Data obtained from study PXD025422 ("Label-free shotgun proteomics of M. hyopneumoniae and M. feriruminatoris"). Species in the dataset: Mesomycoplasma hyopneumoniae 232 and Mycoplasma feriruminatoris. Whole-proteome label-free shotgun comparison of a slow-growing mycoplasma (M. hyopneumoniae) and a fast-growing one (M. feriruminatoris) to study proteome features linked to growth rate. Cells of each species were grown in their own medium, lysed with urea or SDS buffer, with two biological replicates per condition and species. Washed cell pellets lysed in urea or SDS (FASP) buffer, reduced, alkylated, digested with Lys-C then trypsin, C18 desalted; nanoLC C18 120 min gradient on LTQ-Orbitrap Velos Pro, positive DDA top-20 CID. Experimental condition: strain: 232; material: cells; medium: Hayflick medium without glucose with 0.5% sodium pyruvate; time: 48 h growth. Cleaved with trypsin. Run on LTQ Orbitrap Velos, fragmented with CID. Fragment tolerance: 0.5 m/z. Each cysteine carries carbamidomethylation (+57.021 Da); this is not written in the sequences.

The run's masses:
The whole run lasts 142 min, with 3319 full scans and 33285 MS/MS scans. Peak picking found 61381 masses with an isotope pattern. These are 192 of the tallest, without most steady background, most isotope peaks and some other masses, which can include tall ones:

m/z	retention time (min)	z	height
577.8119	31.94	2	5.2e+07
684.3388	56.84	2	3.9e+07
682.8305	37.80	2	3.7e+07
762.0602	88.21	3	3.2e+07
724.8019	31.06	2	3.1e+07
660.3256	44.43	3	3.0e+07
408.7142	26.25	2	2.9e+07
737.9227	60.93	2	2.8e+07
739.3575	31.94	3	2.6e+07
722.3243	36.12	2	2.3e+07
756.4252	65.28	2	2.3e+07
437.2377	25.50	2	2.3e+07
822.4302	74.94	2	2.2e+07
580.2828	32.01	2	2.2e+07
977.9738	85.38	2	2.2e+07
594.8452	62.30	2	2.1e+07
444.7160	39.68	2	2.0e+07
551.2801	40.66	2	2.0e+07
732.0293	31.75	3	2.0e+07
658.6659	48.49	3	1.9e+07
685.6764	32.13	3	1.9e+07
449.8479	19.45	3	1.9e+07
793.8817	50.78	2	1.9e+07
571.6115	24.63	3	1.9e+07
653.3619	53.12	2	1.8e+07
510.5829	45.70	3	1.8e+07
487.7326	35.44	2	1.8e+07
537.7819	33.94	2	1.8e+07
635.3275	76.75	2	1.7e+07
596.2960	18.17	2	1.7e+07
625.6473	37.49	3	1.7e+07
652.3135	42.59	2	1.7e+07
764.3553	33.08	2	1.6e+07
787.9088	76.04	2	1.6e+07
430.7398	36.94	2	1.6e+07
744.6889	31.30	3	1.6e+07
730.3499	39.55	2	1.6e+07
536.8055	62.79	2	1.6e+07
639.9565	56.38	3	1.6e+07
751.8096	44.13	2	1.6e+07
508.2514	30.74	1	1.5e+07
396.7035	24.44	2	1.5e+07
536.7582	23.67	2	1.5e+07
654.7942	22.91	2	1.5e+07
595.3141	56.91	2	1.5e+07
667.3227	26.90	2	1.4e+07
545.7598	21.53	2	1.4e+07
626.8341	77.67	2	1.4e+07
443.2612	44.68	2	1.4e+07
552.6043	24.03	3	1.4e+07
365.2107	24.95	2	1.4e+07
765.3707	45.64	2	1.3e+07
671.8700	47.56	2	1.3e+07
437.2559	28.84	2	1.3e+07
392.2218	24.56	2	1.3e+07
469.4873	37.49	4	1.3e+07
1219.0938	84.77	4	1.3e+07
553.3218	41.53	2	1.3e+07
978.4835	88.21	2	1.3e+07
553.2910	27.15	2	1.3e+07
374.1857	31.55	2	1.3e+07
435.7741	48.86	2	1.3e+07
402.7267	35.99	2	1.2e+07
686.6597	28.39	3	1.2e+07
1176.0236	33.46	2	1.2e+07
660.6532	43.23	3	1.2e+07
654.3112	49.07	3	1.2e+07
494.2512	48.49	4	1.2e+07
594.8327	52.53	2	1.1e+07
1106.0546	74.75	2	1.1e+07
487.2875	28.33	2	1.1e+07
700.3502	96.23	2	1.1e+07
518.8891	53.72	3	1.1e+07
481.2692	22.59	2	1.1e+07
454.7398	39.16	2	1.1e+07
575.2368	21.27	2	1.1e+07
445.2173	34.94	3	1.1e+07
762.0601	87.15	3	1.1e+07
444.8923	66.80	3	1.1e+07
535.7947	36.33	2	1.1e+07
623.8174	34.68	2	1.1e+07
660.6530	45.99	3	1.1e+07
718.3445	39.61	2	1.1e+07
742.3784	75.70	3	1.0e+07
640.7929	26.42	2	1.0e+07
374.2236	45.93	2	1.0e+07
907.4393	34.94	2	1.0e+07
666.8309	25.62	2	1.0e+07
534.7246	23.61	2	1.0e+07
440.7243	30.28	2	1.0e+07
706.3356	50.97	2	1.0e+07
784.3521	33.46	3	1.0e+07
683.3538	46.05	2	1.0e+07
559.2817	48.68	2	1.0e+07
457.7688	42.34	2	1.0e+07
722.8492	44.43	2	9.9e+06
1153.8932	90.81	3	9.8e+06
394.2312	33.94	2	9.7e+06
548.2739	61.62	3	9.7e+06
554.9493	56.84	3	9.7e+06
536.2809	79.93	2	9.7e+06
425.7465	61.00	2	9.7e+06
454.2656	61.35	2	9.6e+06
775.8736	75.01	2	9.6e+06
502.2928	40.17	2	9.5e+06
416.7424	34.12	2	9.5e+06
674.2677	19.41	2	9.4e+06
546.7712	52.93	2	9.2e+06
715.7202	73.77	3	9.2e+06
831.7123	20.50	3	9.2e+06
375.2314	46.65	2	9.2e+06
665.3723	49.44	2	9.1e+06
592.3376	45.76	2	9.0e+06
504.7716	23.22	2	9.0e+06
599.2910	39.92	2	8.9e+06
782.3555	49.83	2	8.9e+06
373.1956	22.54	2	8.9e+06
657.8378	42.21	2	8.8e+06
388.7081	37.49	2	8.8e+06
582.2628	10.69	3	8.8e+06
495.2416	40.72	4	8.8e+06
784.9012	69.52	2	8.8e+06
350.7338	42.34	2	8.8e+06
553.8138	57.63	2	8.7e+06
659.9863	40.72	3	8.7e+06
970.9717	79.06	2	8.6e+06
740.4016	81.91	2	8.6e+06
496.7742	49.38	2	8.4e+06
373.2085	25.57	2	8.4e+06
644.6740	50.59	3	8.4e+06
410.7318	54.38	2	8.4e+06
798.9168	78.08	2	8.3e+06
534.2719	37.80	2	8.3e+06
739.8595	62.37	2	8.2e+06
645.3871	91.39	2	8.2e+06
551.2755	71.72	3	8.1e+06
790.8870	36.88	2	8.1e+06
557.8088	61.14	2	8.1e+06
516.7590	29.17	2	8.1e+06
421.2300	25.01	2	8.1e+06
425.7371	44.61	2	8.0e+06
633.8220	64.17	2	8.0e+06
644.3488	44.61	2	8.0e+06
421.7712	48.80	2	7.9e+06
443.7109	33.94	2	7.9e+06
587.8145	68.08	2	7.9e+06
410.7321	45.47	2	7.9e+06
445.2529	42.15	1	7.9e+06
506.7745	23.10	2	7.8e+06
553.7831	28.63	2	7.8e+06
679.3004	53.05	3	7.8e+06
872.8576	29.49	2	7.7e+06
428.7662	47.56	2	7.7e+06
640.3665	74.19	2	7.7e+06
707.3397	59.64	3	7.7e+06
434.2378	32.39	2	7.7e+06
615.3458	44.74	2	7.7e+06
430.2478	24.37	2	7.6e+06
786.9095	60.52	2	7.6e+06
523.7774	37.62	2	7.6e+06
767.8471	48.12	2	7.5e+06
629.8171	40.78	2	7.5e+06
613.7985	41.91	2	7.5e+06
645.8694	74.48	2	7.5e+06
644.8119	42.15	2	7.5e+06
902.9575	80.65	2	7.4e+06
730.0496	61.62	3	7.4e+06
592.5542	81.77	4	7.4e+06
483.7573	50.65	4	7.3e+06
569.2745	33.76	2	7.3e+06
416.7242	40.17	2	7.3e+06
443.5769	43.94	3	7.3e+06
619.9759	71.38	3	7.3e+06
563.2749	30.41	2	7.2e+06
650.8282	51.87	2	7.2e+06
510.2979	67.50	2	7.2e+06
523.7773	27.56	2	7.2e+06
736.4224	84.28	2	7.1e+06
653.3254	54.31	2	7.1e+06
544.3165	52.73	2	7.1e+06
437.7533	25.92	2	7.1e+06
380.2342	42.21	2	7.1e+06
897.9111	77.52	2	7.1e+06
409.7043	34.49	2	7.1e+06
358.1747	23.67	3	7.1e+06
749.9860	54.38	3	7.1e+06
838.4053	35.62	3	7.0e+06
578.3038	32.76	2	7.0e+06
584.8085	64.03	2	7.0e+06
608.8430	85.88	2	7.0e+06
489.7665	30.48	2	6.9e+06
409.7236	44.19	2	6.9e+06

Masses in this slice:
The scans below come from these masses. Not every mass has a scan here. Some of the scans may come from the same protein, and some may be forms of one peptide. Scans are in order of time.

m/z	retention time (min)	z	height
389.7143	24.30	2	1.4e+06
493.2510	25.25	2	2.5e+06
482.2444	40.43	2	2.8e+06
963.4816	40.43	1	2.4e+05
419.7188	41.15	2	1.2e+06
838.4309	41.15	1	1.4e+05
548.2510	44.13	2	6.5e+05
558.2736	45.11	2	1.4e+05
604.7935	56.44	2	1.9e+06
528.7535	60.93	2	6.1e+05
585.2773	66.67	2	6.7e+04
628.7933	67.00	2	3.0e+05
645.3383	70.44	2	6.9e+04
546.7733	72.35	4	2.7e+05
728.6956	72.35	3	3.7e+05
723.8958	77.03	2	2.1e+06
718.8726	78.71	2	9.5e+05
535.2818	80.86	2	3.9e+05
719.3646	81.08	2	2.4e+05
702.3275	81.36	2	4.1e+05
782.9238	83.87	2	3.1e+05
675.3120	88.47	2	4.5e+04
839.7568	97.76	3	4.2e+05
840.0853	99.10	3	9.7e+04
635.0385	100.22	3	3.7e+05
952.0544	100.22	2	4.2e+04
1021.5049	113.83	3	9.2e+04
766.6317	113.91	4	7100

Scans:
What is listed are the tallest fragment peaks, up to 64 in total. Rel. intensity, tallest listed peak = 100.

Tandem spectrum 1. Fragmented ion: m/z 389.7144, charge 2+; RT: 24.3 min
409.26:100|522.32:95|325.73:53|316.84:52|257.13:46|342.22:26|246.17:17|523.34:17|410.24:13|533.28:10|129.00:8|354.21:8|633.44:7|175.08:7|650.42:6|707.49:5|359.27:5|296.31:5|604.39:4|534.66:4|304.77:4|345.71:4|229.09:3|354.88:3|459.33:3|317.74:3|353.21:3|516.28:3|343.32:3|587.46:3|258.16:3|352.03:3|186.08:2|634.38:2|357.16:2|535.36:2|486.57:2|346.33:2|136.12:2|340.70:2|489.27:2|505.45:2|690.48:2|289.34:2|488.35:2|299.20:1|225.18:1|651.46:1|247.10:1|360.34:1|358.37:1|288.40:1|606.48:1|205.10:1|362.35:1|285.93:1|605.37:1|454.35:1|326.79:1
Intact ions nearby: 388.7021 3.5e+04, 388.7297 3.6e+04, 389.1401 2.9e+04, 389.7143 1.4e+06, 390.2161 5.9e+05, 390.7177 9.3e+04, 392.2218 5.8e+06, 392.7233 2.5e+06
Peak identities:
m/z 129.00: b2
m/z 175.08: y1
m/z 246.17: y2
m/z 257.13: b3
m/z 325.73: y5++
m/z 342.22: a4
m/z 353.21: b4-NH3
m/z 354.21: y6++
m/z 409.26: y3
m/z 410.24: y3 isotope
m/z 516.28: b5-NH3
m/z 522.32: y4
m/z 523.34: y4 isotope
m/z 533.28: b5
m/z 604.39: b6
m/z 605.37: b6 isotope
m/z 633.44: y5-NH3
m/z 634.38: y5-NH3 isotope
m/z 650.42: y5
m/z 651.46: y5 isotope
m/z 707.49: y6
Proposed sequence: AGQIYAR
Probability correct: 99%

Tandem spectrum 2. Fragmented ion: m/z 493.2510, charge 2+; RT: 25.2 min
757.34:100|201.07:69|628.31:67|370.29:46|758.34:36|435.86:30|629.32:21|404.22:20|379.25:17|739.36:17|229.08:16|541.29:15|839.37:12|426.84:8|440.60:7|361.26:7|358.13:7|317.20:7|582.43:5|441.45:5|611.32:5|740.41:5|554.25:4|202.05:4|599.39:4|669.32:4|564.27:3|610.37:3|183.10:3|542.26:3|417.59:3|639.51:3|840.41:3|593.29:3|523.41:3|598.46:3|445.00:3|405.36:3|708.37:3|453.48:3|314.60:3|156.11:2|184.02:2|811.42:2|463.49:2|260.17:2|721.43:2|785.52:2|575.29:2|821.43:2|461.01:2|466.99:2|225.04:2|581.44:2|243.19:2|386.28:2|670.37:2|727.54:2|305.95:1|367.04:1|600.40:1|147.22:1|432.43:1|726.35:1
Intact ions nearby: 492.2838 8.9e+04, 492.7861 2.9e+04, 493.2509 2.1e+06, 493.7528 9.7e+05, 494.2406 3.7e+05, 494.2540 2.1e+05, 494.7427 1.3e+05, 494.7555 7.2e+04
Peak identities:
m/z 201.07: a2
m/z 229.08: b2
m/z 260.17: y2
m/z 314.60: y6++
m/z 317.20: y3
m/z 358.13: b3
m/z 370.29: y7-H2O++
m/z 379.25: y7++
m/z 404.22: y4
m/z 405.36: y4 isotope
m/z 435.86: y8++
m/z 541.29: y5
m/z 542.26: y5 isotope
m/z 554.25: a5
m/z 564.27: b5-H2O
m/z 610.37: y6-H2O
m/z 611.32: y6-NH3
m/z 628.31: y6
m/z 629.32: y6 isotope
m/z 669.32: b6
m/z 670.37: b6 isotope
m/z 739.36: y7-H2O
m/z 757.34: y7
m/z 758.34: y7 isotope
m/z 811.42: a8
m/z 839.37: b8
m/z 840.41: b8 isotope
Proposed sequence: DIESHSGLK
Probability correct: 99%

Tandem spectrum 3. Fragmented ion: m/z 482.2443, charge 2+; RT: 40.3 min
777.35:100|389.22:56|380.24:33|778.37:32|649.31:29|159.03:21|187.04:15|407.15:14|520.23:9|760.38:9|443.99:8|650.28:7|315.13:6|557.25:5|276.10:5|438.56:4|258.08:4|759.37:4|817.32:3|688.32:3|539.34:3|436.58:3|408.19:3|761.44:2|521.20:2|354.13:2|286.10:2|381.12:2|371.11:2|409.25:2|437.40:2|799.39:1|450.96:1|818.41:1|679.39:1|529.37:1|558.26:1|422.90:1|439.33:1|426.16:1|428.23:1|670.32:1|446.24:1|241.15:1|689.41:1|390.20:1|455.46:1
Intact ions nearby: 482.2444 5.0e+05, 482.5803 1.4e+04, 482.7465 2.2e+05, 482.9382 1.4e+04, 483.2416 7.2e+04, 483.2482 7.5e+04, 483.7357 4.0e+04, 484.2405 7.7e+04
Peak identities:
m/z 159.03: a2
m/z 187.04: b2
m/z 258.08: y2-H2O
m/z 276.10: y2
m/z 315.13: b3
m/z 380.24: y6-H2O++
m/z 389.22: y6++
m/z 407.15: y3
m/z 408.19: y3 isotope
m/z 443.99: b4
m/z 520.23: y4
m/z 521.20: y4 isotope
m/z 539.34: b5-H2O
m/z 557.25: b5
m/z 558.26: b5 isotope
m/z 649.31: y5
m/z 650.28: y5 isotope
m/z 688.32: b6
m/z 689.41: b6 isotope
m/z 759.37: y6-H2O
m/z 760.38: y6-NH3
m/z 761.44: y6-NH3 isotope
m/z 777.35: y6
m/z 778.37: y6 isotope
m/z 817.32: b7
m/z 818.41: b7 isotope
Proposed sequence: SVQEIMEK
Probability correct: 99%

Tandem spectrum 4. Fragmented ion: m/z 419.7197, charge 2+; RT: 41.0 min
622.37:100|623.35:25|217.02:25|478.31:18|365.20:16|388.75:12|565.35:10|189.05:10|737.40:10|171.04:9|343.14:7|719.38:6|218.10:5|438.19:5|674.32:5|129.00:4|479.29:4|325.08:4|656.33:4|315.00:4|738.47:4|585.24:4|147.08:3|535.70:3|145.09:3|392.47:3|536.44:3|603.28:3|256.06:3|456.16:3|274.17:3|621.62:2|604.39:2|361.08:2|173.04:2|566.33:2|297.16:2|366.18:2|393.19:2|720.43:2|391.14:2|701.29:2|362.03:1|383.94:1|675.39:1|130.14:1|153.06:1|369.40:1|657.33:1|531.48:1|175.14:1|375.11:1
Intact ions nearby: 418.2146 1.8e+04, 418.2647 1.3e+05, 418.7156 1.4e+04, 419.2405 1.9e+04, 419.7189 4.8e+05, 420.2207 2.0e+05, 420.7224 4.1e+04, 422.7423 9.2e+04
Peak identities:
m/z 129.00: y1-H2O
m/z 147.08: y1
m/z 189.05: a2
m/z 217.02: b2
m/z 218.10: y2
m/z 256.06: b3-H2O
m/z 274.17: b3
m/z 343.14: b4-H2O
m/z 361.08: b4
m/z 365.20: y3
m/z 366.18: y3 isotope
m/z 456.16: b5-H2O
m/z 478.31: y4
m/z 479.29: y4 isotope
m/z 565.35: y5
m/z 566.33: y5 isotope
m/z 603.28: b6-H2O
m/z 622.37: y6
m/z 623.35: y6 isotope
m/z 674.32: b7-H2O
m/z 675.39: b7-H2O isotope
m/z 719.38: y7-H2O
m/z 737.40: y7
m/z 738.47: y7 isotope
Proposed sequence: TDGSIFAK
Probability correct: 99%

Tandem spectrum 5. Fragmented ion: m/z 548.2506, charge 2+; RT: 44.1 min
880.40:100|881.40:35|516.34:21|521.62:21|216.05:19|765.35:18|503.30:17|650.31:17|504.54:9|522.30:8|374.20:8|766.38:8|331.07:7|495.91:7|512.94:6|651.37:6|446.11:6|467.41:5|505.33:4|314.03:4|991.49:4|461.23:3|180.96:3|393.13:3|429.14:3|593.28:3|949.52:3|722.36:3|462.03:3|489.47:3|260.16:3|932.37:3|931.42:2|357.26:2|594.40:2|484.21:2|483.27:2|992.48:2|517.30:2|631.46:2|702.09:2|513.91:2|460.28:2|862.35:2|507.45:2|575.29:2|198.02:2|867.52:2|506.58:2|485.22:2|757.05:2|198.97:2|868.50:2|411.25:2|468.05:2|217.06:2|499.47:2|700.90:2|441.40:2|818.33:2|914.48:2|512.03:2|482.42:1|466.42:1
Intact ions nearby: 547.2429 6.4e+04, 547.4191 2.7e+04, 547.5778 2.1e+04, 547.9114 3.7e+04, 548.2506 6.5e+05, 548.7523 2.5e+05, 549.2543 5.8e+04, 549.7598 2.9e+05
Peak identities:
m/z 198.02: b2-H2O
m/z 216.05: b2
m/z 260.16: y2
m/z 314.03: b3-NH3
m/z 331.07: b3
m/z 357.26: y3-NH3
m/z 374.20: y3
m/z 429.14: b4-NH3
m/z 446.11: b4
m/z 503.30: y4
m/z 575.29: b5-H2O
m/z 593.28: b5
m/z 650.31: y5
m/z 651.37: y5 isotope
m/z 722.36: b6
m/z 765.35: y6
m/z 766.38: y6 isotope
m/z 862.35: y7-H2O
m/z 880.40: y7
m/z 881.40: y7 isotope
m/z 931.42: b8-H2O
m/z 932.37: b8-NH3
m/z 991.49: y8-NH3
m/z 992.48: y8-NH3 isotope
Proposed sequence: SQDDFENIK
Probability correct: 99%

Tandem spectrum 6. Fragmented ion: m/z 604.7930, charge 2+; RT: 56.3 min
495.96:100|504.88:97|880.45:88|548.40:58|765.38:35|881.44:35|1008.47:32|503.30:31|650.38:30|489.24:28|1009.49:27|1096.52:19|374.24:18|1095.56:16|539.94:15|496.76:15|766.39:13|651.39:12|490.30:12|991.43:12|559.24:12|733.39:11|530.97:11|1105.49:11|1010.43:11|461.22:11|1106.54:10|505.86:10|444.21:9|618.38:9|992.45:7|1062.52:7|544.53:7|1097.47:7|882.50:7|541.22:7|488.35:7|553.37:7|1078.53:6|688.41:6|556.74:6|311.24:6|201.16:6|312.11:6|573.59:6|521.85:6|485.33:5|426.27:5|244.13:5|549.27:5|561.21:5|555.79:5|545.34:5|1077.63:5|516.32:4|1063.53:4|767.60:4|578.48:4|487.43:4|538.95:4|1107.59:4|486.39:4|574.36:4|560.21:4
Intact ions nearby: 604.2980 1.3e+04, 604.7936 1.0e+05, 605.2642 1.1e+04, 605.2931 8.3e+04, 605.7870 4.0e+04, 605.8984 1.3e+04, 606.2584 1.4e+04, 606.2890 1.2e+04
Against scan 5, this peptide measures about 113.08 Da heavier. Shared peaks include that scan's y3, y4, y5, y6 and y7. Shifted by that mass: scan 5's b3 to 444.21 (b4 here), b4 to 559.24 (b5 here).
Peak identities:
m/z 201.16: b2
m/z 311.24: b3-H2O
m/z 374.24: y3
m/z 426.27: b4-H2O
m/z 444.21: b4
m/z 485.33: y4-H2O
m/z 495.96: y8-H2O++
m/z 503.30: y4
m/z 504.88: y8++
m/z 541.22: b5-H2O
m/z 548.40: y9++
m/z 559.24: b5
m/z 560.21: b5 isotope
m/z 650.38: y5
m/z 651.39: y5 isotope
m/z 688.41: b6-H2O
m/z 765.38: y6
m/z 766.39: y6 isotope
m/z 880.45: y7
m/z 881.44: y7 isotope
m/z 991.43: y8-NH3
m/z 992.45: y8-NH3 isotope
m/z 1008.47: y8
m/z 1062.52: b9
m/z 1063.53: b9 isotope
m/z 1077.63: y9-H2O
m/z 1078.53: y9-NH3
m/z 1095.56: y9
Proposed sequence: LSQDDFENIK
Probability correct: 99%

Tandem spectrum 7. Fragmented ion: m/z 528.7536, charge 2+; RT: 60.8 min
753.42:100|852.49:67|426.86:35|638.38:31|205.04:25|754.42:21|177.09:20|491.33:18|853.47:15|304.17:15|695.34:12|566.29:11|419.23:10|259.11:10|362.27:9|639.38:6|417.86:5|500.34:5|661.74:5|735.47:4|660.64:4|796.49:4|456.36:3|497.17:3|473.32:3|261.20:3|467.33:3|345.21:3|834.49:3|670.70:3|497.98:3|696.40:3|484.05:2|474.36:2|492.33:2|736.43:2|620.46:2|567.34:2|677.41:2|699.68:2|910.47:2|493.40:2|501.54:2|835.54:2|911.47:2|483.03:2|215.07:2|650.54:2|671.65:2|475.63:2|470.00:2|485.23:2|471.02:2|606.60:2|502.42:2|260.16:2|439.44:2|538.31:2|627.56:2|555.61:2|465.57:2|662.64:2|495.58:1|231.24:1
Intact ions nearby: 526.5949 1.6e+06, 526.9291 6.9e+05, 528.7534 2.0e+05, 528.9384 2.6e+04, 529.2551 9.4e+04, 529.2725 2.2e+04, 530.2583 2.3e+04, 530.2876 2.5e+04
Peak identities:
m/z 177.09: a2
m/z 205.04: b2
m/z 261.20: y2
m/z 304.17: b3
m/z 345.21: y3-NH3
m/z 362.27: y3
m/z 419.23: b4
m/z 426.86: y7++
m/z 473.32: y4-H2O
m/z 491.33: y4
m/z 492.33: y4 isotope
m/z 500.34: y8++
m/z 566.29: b5
m/z 567.34: b5 isotope
m/z 620.46: y5-H2O
m/z 638.38: y5
m/z 639.38: y5 isotope
m/z 695.34: b6
m/z 696.40: b6 isotope
m/z 735.47: y6-H2O
m/z 753.42: y6
m/z 754.42: y6 isotope
m/z 796.49: b7
m/z 834.49: y7-H2O
m/z 835.54: y7-H2O isotope
m/z 852.49: y7
m/z 853.47: y7 isotope
Proposed sequence: GFVDFETNK
Probability correct: 99%

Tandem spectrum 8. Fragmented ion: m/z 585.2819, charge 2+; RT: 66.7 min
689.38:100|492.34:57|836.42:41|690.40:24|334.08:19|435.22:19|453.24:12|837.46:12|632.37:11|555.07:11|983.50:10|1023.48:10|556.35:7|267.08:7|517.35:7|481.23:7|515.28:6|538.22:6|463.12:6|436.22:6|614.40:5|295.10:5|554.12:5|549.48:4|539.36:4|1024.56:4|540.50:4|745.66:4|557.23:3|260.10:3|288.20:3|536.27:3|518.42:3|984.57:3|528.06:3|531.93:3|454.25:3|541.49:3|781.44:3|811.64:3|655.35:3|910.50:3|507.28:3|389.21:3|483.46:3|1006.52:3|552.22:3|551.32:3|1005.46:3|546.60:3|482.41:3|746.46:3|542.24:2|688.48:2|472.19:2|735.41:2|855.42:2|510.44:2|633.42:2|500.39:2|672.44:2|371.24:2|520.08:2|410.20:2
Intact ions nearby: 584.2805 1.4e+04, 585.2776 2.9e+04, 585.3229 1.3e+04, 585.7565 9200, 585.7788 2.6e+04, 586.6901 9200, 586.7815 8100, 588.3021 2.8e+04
Peak identities:
m/z 334.08: b3
m/z 371.24: y3-H2O
m/z 389.21: y3
m/z 453.24: a4
m/z 481.23: b4
m/z 482.41: b4 isotope
m/z 492.34: y8++
m/z 500.39: y4-NH3
m/z 517.35: y4
m/z 518.42: y4 isotope
m/z 538.22: b5
m/z 614.40: y5-H2O
m/z 632.37: y5
m/z 633.42: y5 isotope
m/z 672.44: y6-NH3
m/z 689.38: y6
m/z 690.40: y6 isotope
m/z 781.44: b7
m/z 836.42: y7
m/z 837.46: y7 isotope
m/z 910.50: b8
m/z 983.50: y8
m/z 984.57: y8 isotope
m/z 1005.46: b9-H2O
m/z 1006.52: b9-NH3
m/z 1023.48: b9
m/z 1024.56: b9 isotope
Proposed sequence: ADFFGDQEIK
Probability correct: 90%

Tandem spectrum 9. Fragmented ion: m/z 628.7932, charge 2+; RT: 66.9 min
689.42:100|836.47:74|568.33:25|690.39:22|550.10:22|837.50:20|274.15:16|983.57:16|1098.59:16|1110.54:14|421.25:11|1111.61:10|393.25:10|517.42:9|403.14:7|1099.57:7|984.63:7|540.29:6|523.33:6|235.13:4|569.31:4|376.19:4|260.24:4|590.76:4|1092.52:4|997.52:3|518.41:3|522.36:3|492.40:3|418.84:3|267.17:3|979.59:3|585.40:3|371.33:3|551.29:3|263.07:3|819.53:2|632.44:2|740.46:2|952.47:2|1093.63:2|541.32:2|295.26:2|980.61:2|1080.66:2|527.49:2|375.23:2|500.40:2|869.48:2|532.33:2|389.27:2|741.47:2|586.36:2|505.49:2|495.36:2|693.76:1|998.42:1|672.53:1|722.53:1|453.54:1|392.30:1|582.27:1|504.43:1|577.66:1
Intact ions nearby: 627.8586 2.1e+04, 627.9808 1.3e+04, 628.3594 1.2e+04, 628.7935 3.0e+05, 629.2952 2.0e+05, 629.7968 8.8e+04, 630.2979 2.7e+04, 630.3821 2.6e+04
Relative to scan 8, this peptide measures about 87.02 Da heavier. Recurring here: scan 8's y3, y4, y5, y6, y7, y8 and y8++. Shifted by that mass: scan 8's b3 to 421.25 (b4 here), b4 to 568.33 (b5 here), b8 to 997.52 (b9 here), b9 to 1110.54 (b10 here).
Peak identities:
m/z 260.24: y2
m/z 274.15: b3
m/z 371.33: y3-H2O
m/z 389.27: y3
m/z 393.25: a4
m/z 403.14: b4-H2O
m/z 418.84: y7++
m/z 421.25: b4
m/z 492.40: y8++
m/z 517.42: y4
m/z 518.41: y4 isotope
m/z 540.29: a5
m/z 550.10: y9++
m/z 568.33: b5
m/z 569.31: b5 isotope
m/z 585.40: y10++
m/z 632.44: y5
m/z 689.42: y6
m/z 690.39: y6 isotope
m/z 740.46: b7
m/z 819.53: y7-NH3
m/z 836.47: y7
m/z 837.50: y7 isotope
m/z 979.59: b9-H2O
m/z 980.61: b9-H2O isotope
m/z 983.57: y8
m/z 984.63: y8 isotope
m/z 997.52: b9
m/z 998.42: b9 isotope
m/z 1092.52: b10-H2O
m/z 1093.63: b10-H2O isotope
m/z 1098.59: y9
m/z 1099.57: y9 isotope
m/z 1110.54: b10
m/z 1111.61: b10 isotope
Proposed sequence: SADFFGDQEIK
Probability correct: 99%

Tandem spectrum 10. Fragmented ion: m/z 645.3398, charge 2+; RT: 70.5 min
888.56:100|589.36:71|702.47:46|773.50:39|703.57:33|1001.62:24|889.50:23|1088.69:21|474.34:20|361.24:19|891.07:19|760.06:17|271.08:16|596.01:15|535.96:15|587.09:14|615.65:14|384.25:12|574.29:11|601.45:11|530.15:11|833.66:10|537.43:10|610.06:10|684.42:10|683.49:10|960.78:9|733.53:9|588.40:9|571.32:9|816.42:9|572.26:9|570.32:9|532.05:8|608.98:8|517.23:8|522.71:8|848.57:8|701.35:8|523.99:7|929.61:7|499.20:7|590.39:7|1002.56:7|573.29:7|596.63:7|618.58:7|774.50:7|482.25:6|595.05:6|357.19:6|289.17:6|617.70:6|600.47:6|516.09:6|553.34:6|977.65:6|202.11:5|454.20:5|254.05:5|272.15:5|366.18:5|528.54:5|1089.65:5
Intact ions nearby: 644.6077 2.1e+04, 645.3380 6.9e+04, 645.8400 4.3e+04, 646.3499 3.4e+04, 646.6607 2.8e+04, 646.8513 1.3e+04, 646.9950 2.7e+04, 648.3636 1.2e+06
Peak identities:
m/z 202.11: b2
m/z 271.08: b3-H2O
m/z 289.17: b3
m/z 361.24: y3
m/z 384.25: b4-H2O
m/z 474.34: y4
m/z 499.20: b5-H2O
m/z 517.23: b5
m/z 535.96: y10-H2O++
m/z 570.32: b6-H2O
m/z 571.32: b6-NH3 or y5-H2O
m/z 588.40: b6
m/z 589.36: y5
m/z 590.39: y5 isotope
m/z 684.42: y6-H2O or b7-NH3
m/z 701.35: b7
m/z 702.47: y6
m/z 773.50: y7
m/z 774.50: y7 isotope
m/z 816.42: b8
m/z 888.56: y8
m/z 889.50: y8 isotope
m/z 929.61: b9
m/z 1001.62: y9
m/z 1002.56: y9 isotope
m/z 1088.69: y10
m/z 1089.65: y10 isotope
Proposed sequence: SNSIDALDLSVR
Probability correct: 99%

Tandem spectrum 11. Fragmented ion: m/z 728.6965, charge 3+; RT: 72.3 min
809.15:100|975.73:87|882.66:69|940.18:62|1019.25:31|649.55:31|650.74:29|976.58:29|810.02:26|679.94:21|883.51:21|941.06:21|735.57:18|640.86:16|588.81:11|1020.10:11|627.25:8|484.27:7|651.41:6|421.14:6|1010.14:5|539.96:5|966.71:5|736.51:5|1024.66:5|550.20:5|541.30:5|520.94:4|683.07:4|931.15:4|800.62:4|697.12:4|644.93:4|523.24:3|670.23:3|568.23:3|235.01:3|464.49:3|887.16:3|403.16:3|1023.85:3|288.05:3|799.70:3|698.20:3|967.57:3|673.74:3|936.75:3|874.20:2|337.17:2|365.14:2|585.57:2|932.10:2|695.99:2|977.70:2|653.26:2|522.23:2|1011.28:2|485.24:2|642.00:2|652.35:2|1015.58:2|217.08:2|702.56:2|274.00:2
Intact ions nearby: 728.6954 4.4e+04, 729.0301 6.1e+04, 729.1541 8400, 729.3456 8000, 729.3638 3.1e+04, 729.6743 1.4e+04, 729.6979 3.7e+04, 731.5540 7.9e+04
Peak identities:
m/z 235.01: b2
m/z 288.05: b3-H2O
m/z 403.16: b4-H2O
m/z 421.14: b4
m/z 541.30: y4
m/z 550.20: b5-H2O
m/z 568.23: b5
m/z 585.57: y9++
m/z 588.81: y14+++
m/z 649.55: y10++
m/z 679.94: y17+++
m/z 735.57: y12++
m/z 809.15: y13++
m/z 882.66: y14++
m/z 940.18: y15++
m/z 975.73: y16++
m/z 1019.25: y17++
Proposed sequence: FSADFFGDQEIKEEPIRR
Probability correct: 99%

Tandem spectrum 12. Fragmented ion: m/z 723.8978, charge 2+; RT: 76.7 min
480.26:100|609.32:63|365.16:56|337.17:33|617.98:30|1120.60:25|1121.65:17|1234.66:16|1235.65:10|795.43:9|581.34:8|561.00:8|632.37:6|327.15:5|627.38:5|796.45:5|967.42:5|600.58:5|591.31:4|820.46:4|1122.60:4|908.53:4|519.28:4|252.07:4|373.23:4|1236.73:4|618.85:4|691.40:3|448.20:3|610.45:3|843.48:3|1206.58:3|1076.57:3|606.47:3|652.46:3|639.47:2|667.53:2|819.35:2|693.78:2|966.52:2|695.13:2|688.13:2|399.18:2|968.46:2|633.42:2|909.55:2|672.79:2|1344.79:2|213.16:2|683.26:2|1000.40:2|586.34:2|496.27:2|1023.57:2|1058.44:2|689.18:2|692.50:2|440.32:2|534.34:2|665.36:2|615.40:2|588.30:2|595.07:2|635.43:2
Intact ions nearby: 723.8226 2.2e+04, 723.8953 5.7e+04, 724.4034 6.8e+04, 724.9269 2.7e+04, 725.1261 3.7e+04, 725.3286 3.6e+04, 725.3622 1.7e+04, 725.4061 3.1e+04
Peak identities:
m/z 213.16: b2
m/z 327.15: b3
m/z 448.20: y4
m/z 519.28: y5
m/z 561.00: y10++
m/z 617.98: y11++
m/z 632.37: y6
m/z 633.42: y6 isotope
m/z 652.46: b6
m/z 667.53: y12++
m/z 795.43: y7
m/z 796.45: y7 isotope
m/z 908.53: y8
m/z 909.55: y8 isotope
m/z 1120.60: y10
m/z 1121.65: y10 isotope
m/z 1234.66: y11
m/z 1235.65: y11 isotope
Proposed sequence: IVNPDLYIADVSK
Probability correct: 99%

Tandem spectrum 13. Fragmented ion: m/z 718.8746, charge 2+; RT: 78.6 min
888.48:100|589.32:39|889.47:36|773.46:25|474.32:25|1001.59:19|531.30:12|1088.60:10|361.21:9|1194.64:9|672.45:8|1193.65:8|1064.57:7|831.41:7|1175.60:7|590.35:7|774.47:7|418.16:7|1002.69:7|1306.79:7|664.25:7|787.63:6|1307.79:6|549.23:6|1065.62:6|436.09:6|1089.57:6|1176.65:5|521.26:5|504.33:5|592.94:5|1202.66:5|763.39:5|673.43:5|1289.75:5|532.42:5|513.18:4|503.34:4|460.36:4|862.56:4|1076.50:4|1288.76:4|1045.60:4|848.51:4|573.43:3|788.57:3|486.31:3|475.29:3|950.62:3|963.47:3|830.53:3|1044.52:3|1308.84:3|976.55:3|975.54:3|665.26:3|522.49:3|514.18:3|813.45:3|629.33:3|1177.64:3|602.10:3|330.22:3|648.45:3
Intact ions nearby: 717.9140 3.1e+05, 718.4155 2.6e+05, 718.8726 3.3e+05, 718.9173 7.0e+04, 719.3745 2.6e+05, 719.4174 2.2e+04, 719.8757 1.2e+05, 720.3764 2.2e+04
Compared with scan 10, this peptide measures about 147.07 Da heavier. The peaks in common include scan 10's y3, y4, y5, y7, y8, y9 and y10. Moved by the same mass: that scan's b3 to 436.09 (b4 here), b5 to 664.25 (b6 here), b7 to 848.51 (b8 here), b8 to 963.47 (b9 here), b9 to 1076.50 (b10 here).
Peak identities:
m/z 361.21: y3
m/z 418.16: b4-H2O
m/z 436.09: b4
m/z 474.32: y4
m/z 475.29: y4 isotope
m/z 521.26: a5
m/z 531.30: b5-H2O
m/z 532.42: b5-H2O isotope
m/z 549.23: b5
m/z 589.32: y5
m/z 590.35: y5 isotope
m/z 664.25: b6
m/z 665.26: b6 isotope
m/z 773.46: y7
m/z 774.47: y7 isotope
m/z 831.41: b8-NH3
m/z 848.51: b8
m/z 888.48: y8
m/z 889.47: y8 isotope
m/z 963.47: b9
m/z 1001.59: y9
m/z 1002.69: y9 isotope
m/z 1076.50: b10
m/z 1088.60: y10
m/z 1089.57: y10 isotope
m/z 1202.66: y11
m/z 1289.75: y12
Proposed sequence: FSNSIDALDLSVR
Probability correct: 99%

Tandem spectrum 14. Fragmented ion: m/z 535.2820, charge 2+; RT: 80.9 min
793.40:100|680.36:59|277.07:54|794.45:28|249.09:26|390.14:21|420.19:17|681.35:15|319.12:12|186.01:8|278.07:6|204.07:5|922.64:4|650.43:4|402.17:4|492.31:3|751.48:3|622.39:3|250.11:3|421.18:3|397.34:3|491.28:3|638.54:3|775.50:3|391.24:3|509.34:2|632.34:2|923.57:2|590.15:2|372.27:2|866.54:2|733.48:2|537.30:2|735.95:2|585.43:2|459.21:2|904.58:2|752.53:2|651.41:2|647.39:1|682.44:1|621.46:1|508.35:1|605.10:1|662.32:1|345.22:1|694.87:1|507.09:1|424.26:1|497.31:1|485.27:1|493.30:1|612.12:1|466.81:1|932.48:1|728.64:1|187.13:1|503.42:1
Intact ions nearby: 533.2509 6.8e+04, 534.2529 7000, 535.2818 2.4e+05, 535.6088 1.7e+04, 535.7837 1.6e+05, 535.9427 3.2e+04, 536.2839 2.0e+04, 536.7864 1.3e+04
Peak identities:
m/z 186.01: y2-H2O
m/z 204.07: y2
m/z 249.09: a2
m/z 277.07: b2
m/z 319.12: y3
m/z 390.14: b3
m/z 391.24: b3 isotope
m/z 397.34: y7++
m/z 402.17: y4-H2O
m/z 420.19: y4
m/z 421.18: y4 isotope
m/z 509.34: a4
m/z 622.39: a5
m/z 632.34: b5-H2O
m/z 650.43: b5
m/z 651.41: b5 isotope
m/z 680.36: y6
m/z 681.35: y6 isotope
m/z 751.48: b6
m/z 752.53: b6 isotope
m/z 775.50: y7-H2O
m/z 793.40: y7
m/z 794.45: y7 isotope
Proposed sequence: FELFITN(deam)GK
Probability correct: 99%

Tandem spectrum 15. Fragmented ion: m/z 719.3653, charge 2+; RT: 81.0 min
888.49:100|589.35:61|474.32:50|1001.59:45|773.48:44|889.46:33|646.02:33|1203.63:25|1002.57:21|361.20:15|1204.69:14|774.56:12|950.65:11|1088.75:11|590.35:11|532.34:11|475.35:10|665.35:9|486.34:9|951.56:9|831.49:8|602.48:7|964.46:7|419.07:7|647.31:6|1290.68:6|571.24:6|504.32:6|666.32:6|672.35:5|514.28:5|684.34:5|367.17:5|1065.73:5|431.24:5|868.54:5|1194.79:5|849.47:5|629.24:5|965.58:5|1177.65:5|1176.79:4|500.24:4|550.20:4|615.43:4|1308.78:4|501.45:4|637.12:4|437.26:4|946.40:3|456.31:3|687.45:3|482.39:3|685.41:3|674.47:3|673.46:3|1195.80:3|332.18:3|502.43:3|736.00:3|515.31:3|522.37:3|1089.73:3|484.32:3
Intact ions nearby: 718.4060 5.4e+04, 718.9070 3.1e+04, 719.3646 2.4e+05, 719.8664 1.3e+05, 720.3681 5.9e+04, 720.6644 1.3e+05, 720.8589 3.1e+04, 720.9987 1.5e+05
Against scan 13, the neutral mass is about 0.98 Da heavier. Shared peaks include scan 13's y3, y4, y5, y7, y8, y9 and y10.
Peak identities:
m/z 332.18: b3-H2O
m/z 361.20: y3
m/z 437.26: b4
m/z 456.31: y4-H2O
m/z 474.32: y4
m/z 475.35: y4 isotope
m/z 522.37: a5
m/z 532.34: b5-H2O
m/z 550.20: b5
m/z 589.35: y5
m/z 590.35: y5 isotope
m/z 602.48: y11++
m/z 646.02: y12++
m/z 647.31: b6-H2O
m/z 665.35: b6
m/z 684.34: y6-H2O
m/z 773.48: y7
m/z 774.56: y7 isotope
m/z 831.49: b8-H2O
m/z 849.47: b8
m/z 888.49: y8
m/z 889.46: y8 isotope
m/z 946.40: b9-H2O
m/z 964.46: b9
m/z 965.58: b9 isotope
m/z 1001.59: y9
m/z 1002.57: y9 isotope
m/z 1088.75: y10
m/z 1089.73: y10 isotope
m/z 1203.63: y11
m/z 1204.69: y11 isotope
m/z 1290.68: y12
Proposed sequence: FSN(deam)SIDALDLSVR
Probability correct: 98%

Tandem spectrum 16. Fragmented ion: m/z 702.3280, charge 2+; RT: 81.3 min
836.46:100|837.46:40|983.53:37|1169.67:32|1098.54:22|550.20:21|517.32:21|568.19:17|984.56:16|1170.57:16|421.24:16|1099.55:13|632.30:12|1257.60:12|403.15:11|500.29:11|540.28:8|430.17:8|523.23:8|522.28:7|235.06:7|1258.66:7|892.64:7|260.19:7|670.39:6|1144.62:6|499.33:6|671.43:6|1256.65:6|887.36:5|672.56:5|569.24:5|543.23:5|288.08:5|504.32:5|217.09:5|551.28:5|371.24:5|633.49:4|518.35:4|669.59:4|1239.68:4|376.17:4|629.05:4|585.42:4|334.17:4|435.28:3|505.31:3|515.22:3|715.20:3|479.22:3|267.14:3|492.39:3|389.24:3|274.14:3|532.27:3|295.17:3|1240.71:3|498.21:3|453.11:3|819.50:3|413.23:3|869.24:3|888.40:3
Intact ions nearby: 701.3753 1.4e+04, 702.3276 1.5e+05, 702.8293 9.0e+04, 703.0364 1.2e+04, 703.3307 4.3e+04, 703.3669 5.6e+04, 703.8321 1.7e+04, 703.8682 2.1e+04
Compared with scan 9, this peptide measures about 147.07 Da heavier. Shared peaks include that scan's y3, y4, y5, y7, y8, y8++, y9 and y10++. Shifted by that mass: that scan's b3 to 421.24 (b4 here), b4 to 568.19 (b5 here), b5 to 715.20 (b6 here), b7 to 887.36 (b8 here), b9 to 1144.62 (b10 here).
Peak identities:
m/z 217.09: b2-H2O
m/z 235.06: b2
m/z 260.19: y2
m/z 288.08: b3-H2O
m/z 371.24: y3-H2O
m/z 389.24: y3
m/z 403.15: b4-H2O
m/z 421.24: b4
m/z 492.39: y8++
m/z 499.33: y4-H2O
m/z 500.29: y4-NH3
m/z 517.32: y4
m/z 518.35: y4 isotope
m/z 540.28: a5
m/z 550.20: b5-H2O
m/z 568.19: b5
m/z 569.24: b5 isotope
m/z 585.42: y10++
m/z 632.30: y5
m/z 633.49: y5 isotope
m/z 715.20: b6
m/z 819.50: y7-NH3
m/z 836.46: y7
m/z 837.46: y7 isotope
m/z 887.36: b8
m/z 888.40: b8 isotope
m/z 983.53: y8
m/z 984.56: y8 isotope
m/z 1098.54: y9
m/z 1099.55: y9 isotope
m/z 1144.62: b10
m/z 1169.67: y10
m/z 1170.57: y10 isotope
m/z 1256.65: y11
m/z 1257.60: b11
m/z 1258.66: b11 isotope
Proposed sequence: FSADFFGDQEIK
Probability correct: 99%

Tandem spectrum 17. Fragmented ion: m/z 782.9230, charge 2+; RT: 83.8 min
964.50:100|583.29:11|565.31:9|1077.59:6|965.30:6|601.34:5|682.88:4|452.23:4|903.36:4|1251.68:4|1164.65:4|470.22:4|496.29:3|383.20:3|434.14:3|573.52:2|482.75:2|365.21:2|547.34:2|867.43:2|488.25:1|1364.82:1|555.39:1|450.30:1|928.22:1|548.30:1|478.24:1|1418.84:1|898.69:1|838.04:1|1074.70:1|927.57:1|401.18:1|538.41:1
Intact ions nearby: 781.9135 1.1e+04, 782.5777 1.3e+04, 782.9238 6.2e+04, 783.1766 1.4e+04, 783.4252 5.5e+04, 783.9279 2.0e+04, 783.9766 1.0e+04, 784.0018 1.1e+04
Peak identities:
m/z 383.20: b4-H2O
m/z 434.14: y8++
m/z 450.30: y4
m/z 470.22: b5-H2O
m/z 488.25: b5
m/z 573.52: a6
m/z 583.29: b6-H2O or y11++
m/z 601.34: b6
m/z 682.88: y13++
m/z 964.50: y9
m/z 965.30: y9 isotope
m/z 1077.59: y10
m/z 1164.65: y11
m/z 1251.68: y12
Proposed sequence: TVLSSIPSCAVFGVK
Probability correct: 99%

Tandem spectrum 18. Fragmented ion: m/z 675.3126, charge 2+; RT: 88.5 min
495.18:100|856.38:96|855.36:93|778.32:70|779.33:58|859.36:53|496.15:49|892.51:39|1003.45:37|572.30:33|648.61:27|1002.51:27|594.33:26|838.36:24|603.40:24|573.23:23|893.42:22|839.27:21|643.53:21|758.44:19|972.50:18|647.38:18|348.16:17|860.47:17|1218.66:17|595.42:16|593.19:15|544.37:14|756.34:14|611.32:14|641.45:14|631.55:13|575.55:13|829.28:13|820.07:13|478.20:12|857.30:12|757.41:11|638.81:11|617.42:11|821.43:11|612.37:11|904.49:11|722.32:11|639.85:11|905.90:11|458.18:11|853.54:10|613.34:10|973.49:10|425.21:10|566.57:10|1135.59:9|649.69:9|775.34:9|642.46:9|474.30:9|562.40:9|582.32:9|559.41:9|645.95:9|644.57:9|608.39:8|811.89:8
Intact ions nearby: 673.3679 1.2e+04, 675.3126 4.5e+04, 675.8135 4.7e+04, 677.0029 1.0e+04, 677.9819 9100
Peak identities:
m/z 348.16: y3
m/z 458.18: b3
m/z 478.20: y4-NH3
m/z 495.18: y4
m/z 544.37: a4
m/z 572.30: b4
m/z 594.33: y5
m/z 756.34: b6
m/z 778.32: y7
m/z 838.36: b7-NH3
m/z 855.36: b7
m/z 892.51: y8
m/z 893.42: y8 isotope
m/z 1002.51: b8
Proposed sequence: FFYNPSVFSQN
Probability correct: 98%

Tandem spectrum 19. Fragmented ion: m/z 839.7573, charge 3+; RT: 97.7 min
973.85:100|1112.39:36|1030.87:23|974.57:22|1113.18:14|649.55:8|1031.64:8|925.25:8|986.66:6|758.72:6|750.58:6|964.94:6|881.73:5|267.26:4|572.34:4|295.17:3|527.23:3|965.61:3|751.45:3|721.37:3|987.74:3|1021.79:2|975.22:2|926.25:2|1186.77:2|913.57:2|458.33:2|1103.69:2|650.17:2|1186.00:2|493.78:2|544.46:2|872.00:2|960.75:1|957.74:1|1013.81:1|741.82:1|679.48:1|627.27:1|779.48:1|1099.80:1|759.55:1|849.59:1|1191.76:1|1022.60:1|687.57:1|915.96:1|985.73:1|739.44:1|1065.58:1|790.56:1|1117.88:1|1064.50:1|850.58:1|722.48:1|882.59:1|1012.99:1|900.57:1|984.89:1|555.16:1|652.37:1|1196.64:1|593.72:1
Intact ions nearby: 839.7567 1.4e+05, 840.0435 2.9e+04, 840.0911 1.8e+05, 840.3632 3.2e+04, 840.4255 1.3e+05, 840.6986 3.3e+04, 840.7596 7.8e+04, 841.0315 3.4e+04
Peak identities:
m/z 267.26: a2
m/z 295.17: b2
m/z 572.34: b4
m/z 649.55: y18+++
m/z 750.58: y7
m/z 751.45: y7 isotope
m/z 758.72: y14++
m/z 881.73: y16++
m/z 925.25: y17++
m/z 973.85: y18++
m/z 974.57: a8
m/z 986.66: y9
m/z 987.74: y9 isotope
m/z 1021.79: y19-H2O++
m/z 1030.87: y19++
m/z 1112.39: y20++
Proposed sequence: FFYNPSVFSQNSIHVASFLGQK
Probability correct: 99%

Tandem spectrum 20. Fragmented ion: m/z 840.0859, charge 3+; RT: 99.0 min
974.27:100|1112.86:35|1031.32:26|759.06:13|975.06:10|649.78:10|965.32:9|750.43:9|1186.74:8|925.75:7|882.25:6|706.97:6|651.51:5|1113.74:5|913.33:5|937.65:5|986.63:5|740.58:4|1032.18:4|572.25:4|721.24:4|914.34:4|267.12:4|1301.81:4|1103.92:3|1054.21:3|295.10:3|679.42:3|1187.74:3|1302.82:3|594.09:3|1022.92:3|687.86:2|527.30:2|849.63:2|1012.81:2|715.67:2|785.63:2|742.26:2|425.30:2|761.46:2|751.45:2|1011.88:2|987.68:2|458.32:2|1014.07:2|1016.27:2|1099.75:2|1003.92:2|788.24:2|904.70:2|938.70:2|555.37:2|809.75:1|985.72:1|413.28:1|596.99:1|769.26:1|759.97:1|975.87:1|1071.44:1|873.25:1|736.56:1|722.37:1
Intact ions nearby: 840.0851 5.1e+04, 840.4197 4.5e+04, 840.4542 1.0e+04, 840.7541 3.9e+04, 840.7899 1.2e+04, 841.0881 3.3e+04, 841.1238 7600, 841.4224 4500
Against scan 19, this peptide measures about 0.99 Da heavier. Shared peaks include scan 19's b4, y7, y9, y14++, y18++, y18+++, y19++ and y20++.
Peak identities:
m/z 267.12: a2
m/z 295.10: b2
m/z 572.25: b4
m/z 594.09: y11++
m/z 649.78: y18+++
m/z 679.42: y6
m/z 687.86: y19+++
m/z 715.67: y13++
m/z 750.43: y7
m/z 751.45: y7 isotope
m/z 759.06: y14++
m/z 849.63: y8
m/z 882.25: y16++
m/z 925.75: y17++
m/z 965.32: y18-H2O++
m/z 974.27: y18++
m/z 986.63: y9
m/z 987.68: y9 isotope
m/z 1031.32: y19++
m/z 1112.86: y20++
m/z 1186.74: y11 or b21++
m/z 1301.81: y12
m/z 1302.82: y12 isotope
Proposed sequence: FFYNPSVFSQN(deam)SIHVASFLGQK
Probability correct: 90%

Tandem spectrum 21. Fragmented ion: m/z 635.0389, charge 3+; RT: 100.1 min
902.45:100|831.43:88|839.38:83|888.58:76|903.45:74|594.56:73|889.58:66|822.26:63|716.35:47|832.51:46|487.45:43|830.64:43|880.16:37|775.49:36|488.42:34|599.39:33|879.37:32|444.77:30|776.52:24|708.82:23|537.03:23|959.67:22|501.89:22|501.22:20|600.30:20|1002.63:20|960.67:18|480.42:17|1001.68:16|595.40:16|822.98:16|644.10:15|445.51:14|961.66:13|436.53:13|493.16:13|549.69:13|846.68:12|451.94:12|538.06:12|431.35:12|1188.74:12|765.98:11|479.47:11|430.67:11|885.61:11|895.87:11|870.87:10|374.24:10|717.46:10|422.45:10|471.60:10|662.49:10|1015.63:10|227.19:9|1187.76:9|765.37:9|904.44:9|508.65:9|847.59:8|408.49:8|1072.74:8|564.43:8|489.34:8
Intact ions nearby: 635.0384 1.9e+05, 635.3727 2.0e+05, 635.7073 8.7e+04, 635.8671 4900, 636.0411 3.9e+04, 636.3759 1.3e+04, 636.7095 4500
Peak identities:
m/z 227.19: b2
m/z 374.24: y3
m/z 444.77: b8++
m/z 451.94: y8++
m/z 501.22: b9++
m/z 537.03: b10++
m/z 594.56: b11++
m/z 644.10: b12++
m/z 716.35: y6
m/z 717.46: y6 isotope
m/z 765.37: b14++
m/z 775.49: b7
m/z 822.26: b15++
m/z 831.43: y7
m/z 832.51: y7 isotope
m/z 839.38: y15++
m/z 879.37: b16++
m/z 888.58: b8
m/z 902.45: y8
m/z 903.45: y8 isotope
m/z 1001.68: b9
m/z 1015.63: y9
m/z 1072.74: b10
m/z 1187.76: b11
Proposed sequence: ILIAHLNLLADVENLNK
Probability correct: 99%

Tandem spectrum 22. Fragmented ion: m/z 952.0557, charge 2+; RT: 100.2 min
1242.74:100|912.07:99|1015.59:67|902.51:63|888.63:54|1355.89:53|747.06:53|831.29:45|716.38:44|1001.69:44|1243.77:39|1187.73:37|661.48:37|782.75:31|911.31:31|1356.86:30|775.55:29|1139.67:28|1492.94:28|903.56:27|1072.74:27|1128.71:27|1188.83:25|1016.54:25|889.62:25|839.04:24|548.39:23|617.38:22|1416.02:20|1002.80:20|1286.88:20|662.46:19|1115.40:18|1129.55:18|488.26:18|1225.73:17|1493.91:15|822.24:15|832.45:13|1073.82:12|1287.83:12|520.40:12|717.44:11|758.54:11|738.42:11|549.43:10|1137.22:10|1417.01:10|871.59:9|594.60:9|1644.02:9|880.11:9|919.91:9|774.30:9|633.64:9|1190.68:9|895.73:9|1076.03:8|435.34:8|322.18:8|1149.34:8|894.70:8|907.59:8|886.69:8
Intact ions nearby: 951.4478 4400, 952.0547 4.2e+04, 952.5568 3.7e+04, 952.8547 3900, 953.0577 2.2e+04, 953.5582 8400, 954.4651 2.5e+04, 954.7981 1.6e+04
Same neutral mass as scan 21, in a different charge state and at about the same time. The peaks in common include that scan's b11, b11++, b15++, y6, y7, y8, y9 and y15++.
Peak identities:
m/z 488.26: y4
m/z 520.40: a5
m/z 548.39: b5
m/z 549.43: b5 isotope
m/z 594.60: b11++
m/z 617.38: y5
m/z 661.48: b6
m/z 662.46: b6 isotope
m/z 716.38: y6
m/z 717.44: y6 isotope
m/z 747.06: y13++
m/z 758.54: b7-NH3
m/z 775.55: b7
m/z 782.75: y14++
m/z 822.24: b15++
m/z 831.29: y7
m/z 832.45: y7 isotope
m/z 839.04: y15++
m/z 871.59: b8-NH3
m/z 886.69: y16-H2O++
m/z 888.63: b8
m/z 889.62: b8 isotope
m/z 895.73: y16++
m/z 902.51: y8
m/z 903.56: y8 isotope
m/z 1001.69: b9
m/z 1002.80: b9 isotope
m/z 1015.59: y9
m/z 1016.54: y9 isotope
m/z 1072.74: b10
m/z 1073.82: b10 isotope
m/z 1128.71: y10
m/z 1129.55: y10 isotope
m/z 1187.73: b11
m/z 1188.83: b11 isotope
m/z 1225.73: y11-NH3
m/z 1242.74: y11
m/z 1243.77: y11 isotope
m/z 1286.88: b12
m/z 1287.83: b12 isotope
m/z 1355.89: y12
m/z 1356.86: y12 isotope
m/z 1416.02: b13
m/z 1417.01: b13 isotope
m/z 1492.94: y13
m/z 1493.91: y13 isotope
Proposed sequence: ILIAHLNLLADVENLNK
Probability correct: 99%

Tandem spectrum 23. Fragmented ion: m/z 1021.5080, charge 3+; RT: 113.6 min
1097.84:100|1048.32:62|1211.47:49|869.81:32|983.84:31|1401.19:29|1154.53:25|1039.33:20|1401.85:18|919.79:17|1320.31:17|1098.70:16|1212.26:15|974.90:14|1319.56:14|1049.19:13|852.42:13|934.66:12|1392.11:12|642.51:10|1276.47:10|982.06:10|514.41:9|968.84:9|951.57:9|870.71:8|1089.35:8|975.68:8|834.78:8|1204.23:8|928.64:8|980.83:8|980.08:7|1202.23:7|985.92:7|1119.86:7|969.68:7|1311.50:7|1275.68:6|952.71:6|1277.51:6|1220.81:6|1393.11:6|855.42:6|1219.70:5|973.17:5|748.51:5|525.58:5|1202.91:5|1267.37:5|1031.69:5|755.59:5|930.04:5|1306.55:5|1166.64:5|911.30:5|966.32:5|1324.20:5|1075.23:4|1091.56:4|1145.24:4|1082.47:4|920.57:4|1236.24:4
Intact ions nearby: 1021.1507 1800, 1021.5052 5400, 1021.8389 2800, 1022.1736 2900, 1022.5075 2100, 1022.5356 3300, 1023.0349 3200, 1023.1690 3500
Peak identities:
m/z 514.41: y4
m/z 642.51: b5 or y5
m/z 755.59: y6
m/z 869.81: b7
m/z 870.71: b7 isotope
m/z 919.79: y15++
m/z 951.57: b8-NH3
m/z 952.71: b8-NH3 isotope
m/z 968.84: b8
m/z 969.68: b8 isotope
m/z 973.17: b16++
m/z 974.90: y16-H2O++
m/z 983.84: y16++
m/z 1031.69: y8
m/z 1039.33: y17-H2O++
m/z 1048.32: y17++
m/z 1097.84: b9 or y18++
m/z 1154.53: y19++
m/z 1211.47: y20++ or b20++
m/z 1319.56: y22++
m/z 1392.11: y23-H2O++
Proposed sequence: VYYSENLVEQVNEFETSFEIKPLER
Probability correct: 99%

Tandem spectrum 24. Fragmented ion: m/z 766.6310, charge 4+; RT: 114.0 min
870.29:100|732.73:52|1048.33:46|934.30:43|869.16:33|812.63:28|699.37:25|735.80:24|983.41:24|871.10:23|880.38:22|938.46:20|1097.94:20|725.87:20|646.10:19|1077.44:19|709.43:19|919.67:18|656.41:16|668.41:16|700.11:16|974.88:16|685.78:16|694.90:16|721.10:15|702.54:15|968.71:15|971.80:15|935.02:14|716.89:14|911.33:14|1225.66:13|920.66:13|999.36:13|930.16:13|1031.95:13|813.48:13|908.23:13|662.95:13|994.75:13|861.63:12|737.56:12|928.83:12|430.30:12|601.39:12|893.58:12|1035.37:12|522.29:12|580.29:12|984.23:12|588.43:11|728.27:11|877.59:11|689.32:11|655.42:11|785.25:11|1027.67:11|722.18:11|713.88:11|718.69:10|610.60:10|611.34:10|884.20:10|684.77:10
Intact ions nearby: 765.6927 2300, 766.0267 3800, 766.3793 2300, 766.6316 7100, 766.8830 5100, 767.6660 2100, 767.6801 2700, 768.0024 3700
Peak identities:
m/z 870.29: y14++
m/z 919.67: y15++
m/z 934.30: y23+++
m/z 983.41: y16++
m/z 1048.33: y17++
m/z 1225.66: b10
Proposed sequence: VYYSENLVEQVNEFETSFEIKPLER selected as M+1
Probability correct: 70%
Alternatives: VYYSENLVEQVN(deam)EFETSFEIKPLER (15%)
The 1 Da shift has two readings: isotope or deamidation.

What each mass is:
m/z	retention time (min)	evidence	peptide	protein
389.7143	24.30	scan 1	AGQIYAR	rpoA
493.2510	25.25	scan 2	DIESHSGLK	rpoA
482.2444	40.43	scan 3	SVQEIMEK	rpoA
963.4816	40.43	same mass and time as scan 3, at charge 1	SVQEIMEK	rpoA
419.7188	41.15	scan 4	TDGSIFAK	rpoA
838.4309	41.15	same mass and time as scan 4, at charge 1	TDGSIFAK	rpoA
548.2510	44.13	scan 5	SQDDFENIK	rpoA
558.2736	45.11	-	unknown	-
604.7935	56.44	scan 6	LSQDDFENIK	rpoA
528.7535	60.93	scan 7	GFVDFETNK	rpoA
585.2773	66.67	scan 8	ADFFGDQEIK	rpoA
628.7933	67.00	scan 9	SADFFGDQEIK	rpoA
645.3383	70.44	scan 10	SNSIDALDLSVR	rpoA
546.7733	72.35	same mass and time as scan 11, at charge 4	FSADFFGDQEIKEEPIRR	rpoA
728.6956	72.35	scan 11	FSADFFGDQEIKEEPIRR	rpoA
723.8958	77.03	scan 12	IVNPDLYIADVSK	rpoA
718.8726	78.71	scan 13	FSNSIDALDLSVR	rpoA
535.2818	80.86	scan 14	FELFITN(deam)GK	rpoA
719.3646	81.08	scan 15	FSN(deam)SIDALDLSVR	rpoA
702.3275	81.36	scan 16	FSADFFGDQEIK	rpoA
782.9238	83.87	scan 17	TVLSSIPSCAVFGVK	rpoA
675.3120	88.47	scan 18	FFYNPSVFSQN	rpoA
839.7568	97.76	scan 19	FFYNPSVFSQNSIHVASFLGQK	rpoA
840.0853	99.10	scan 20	FFYNPSVFSQN(deam)SIHVASFLGQK	rpoA
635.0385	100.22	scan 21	ILIAHLNLLADVENLNK	rpoA
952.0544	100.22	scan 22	ILIAHLNLLADVENLNK	rpoA
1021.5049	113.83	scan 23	VYYSENLVEQVNEFETSFEIKPLER	rpoA
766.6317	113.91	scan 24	VYYSENLVEQVNEFETSFEIKPLER selected as M+1 (uncertain)	rpoA

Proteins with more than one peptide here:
- Scans 1, 2, 3, 4, 5, 6, 7, 8, 9, 10, 11, 12, 13, 14, 15, 16, 17, 18, 19, 20, 21, 22, 23 and 24: 20 peptides of DNA-directed RNA polymerase subunit alpha (rpoA, Q601I9, Mesomycoplasma hyopneumoniae). These scans cover residues 7-31, 44-58, 88-138, 144-161, 216-223, 232-279, 298-307 and 313-320 of its 332 residues.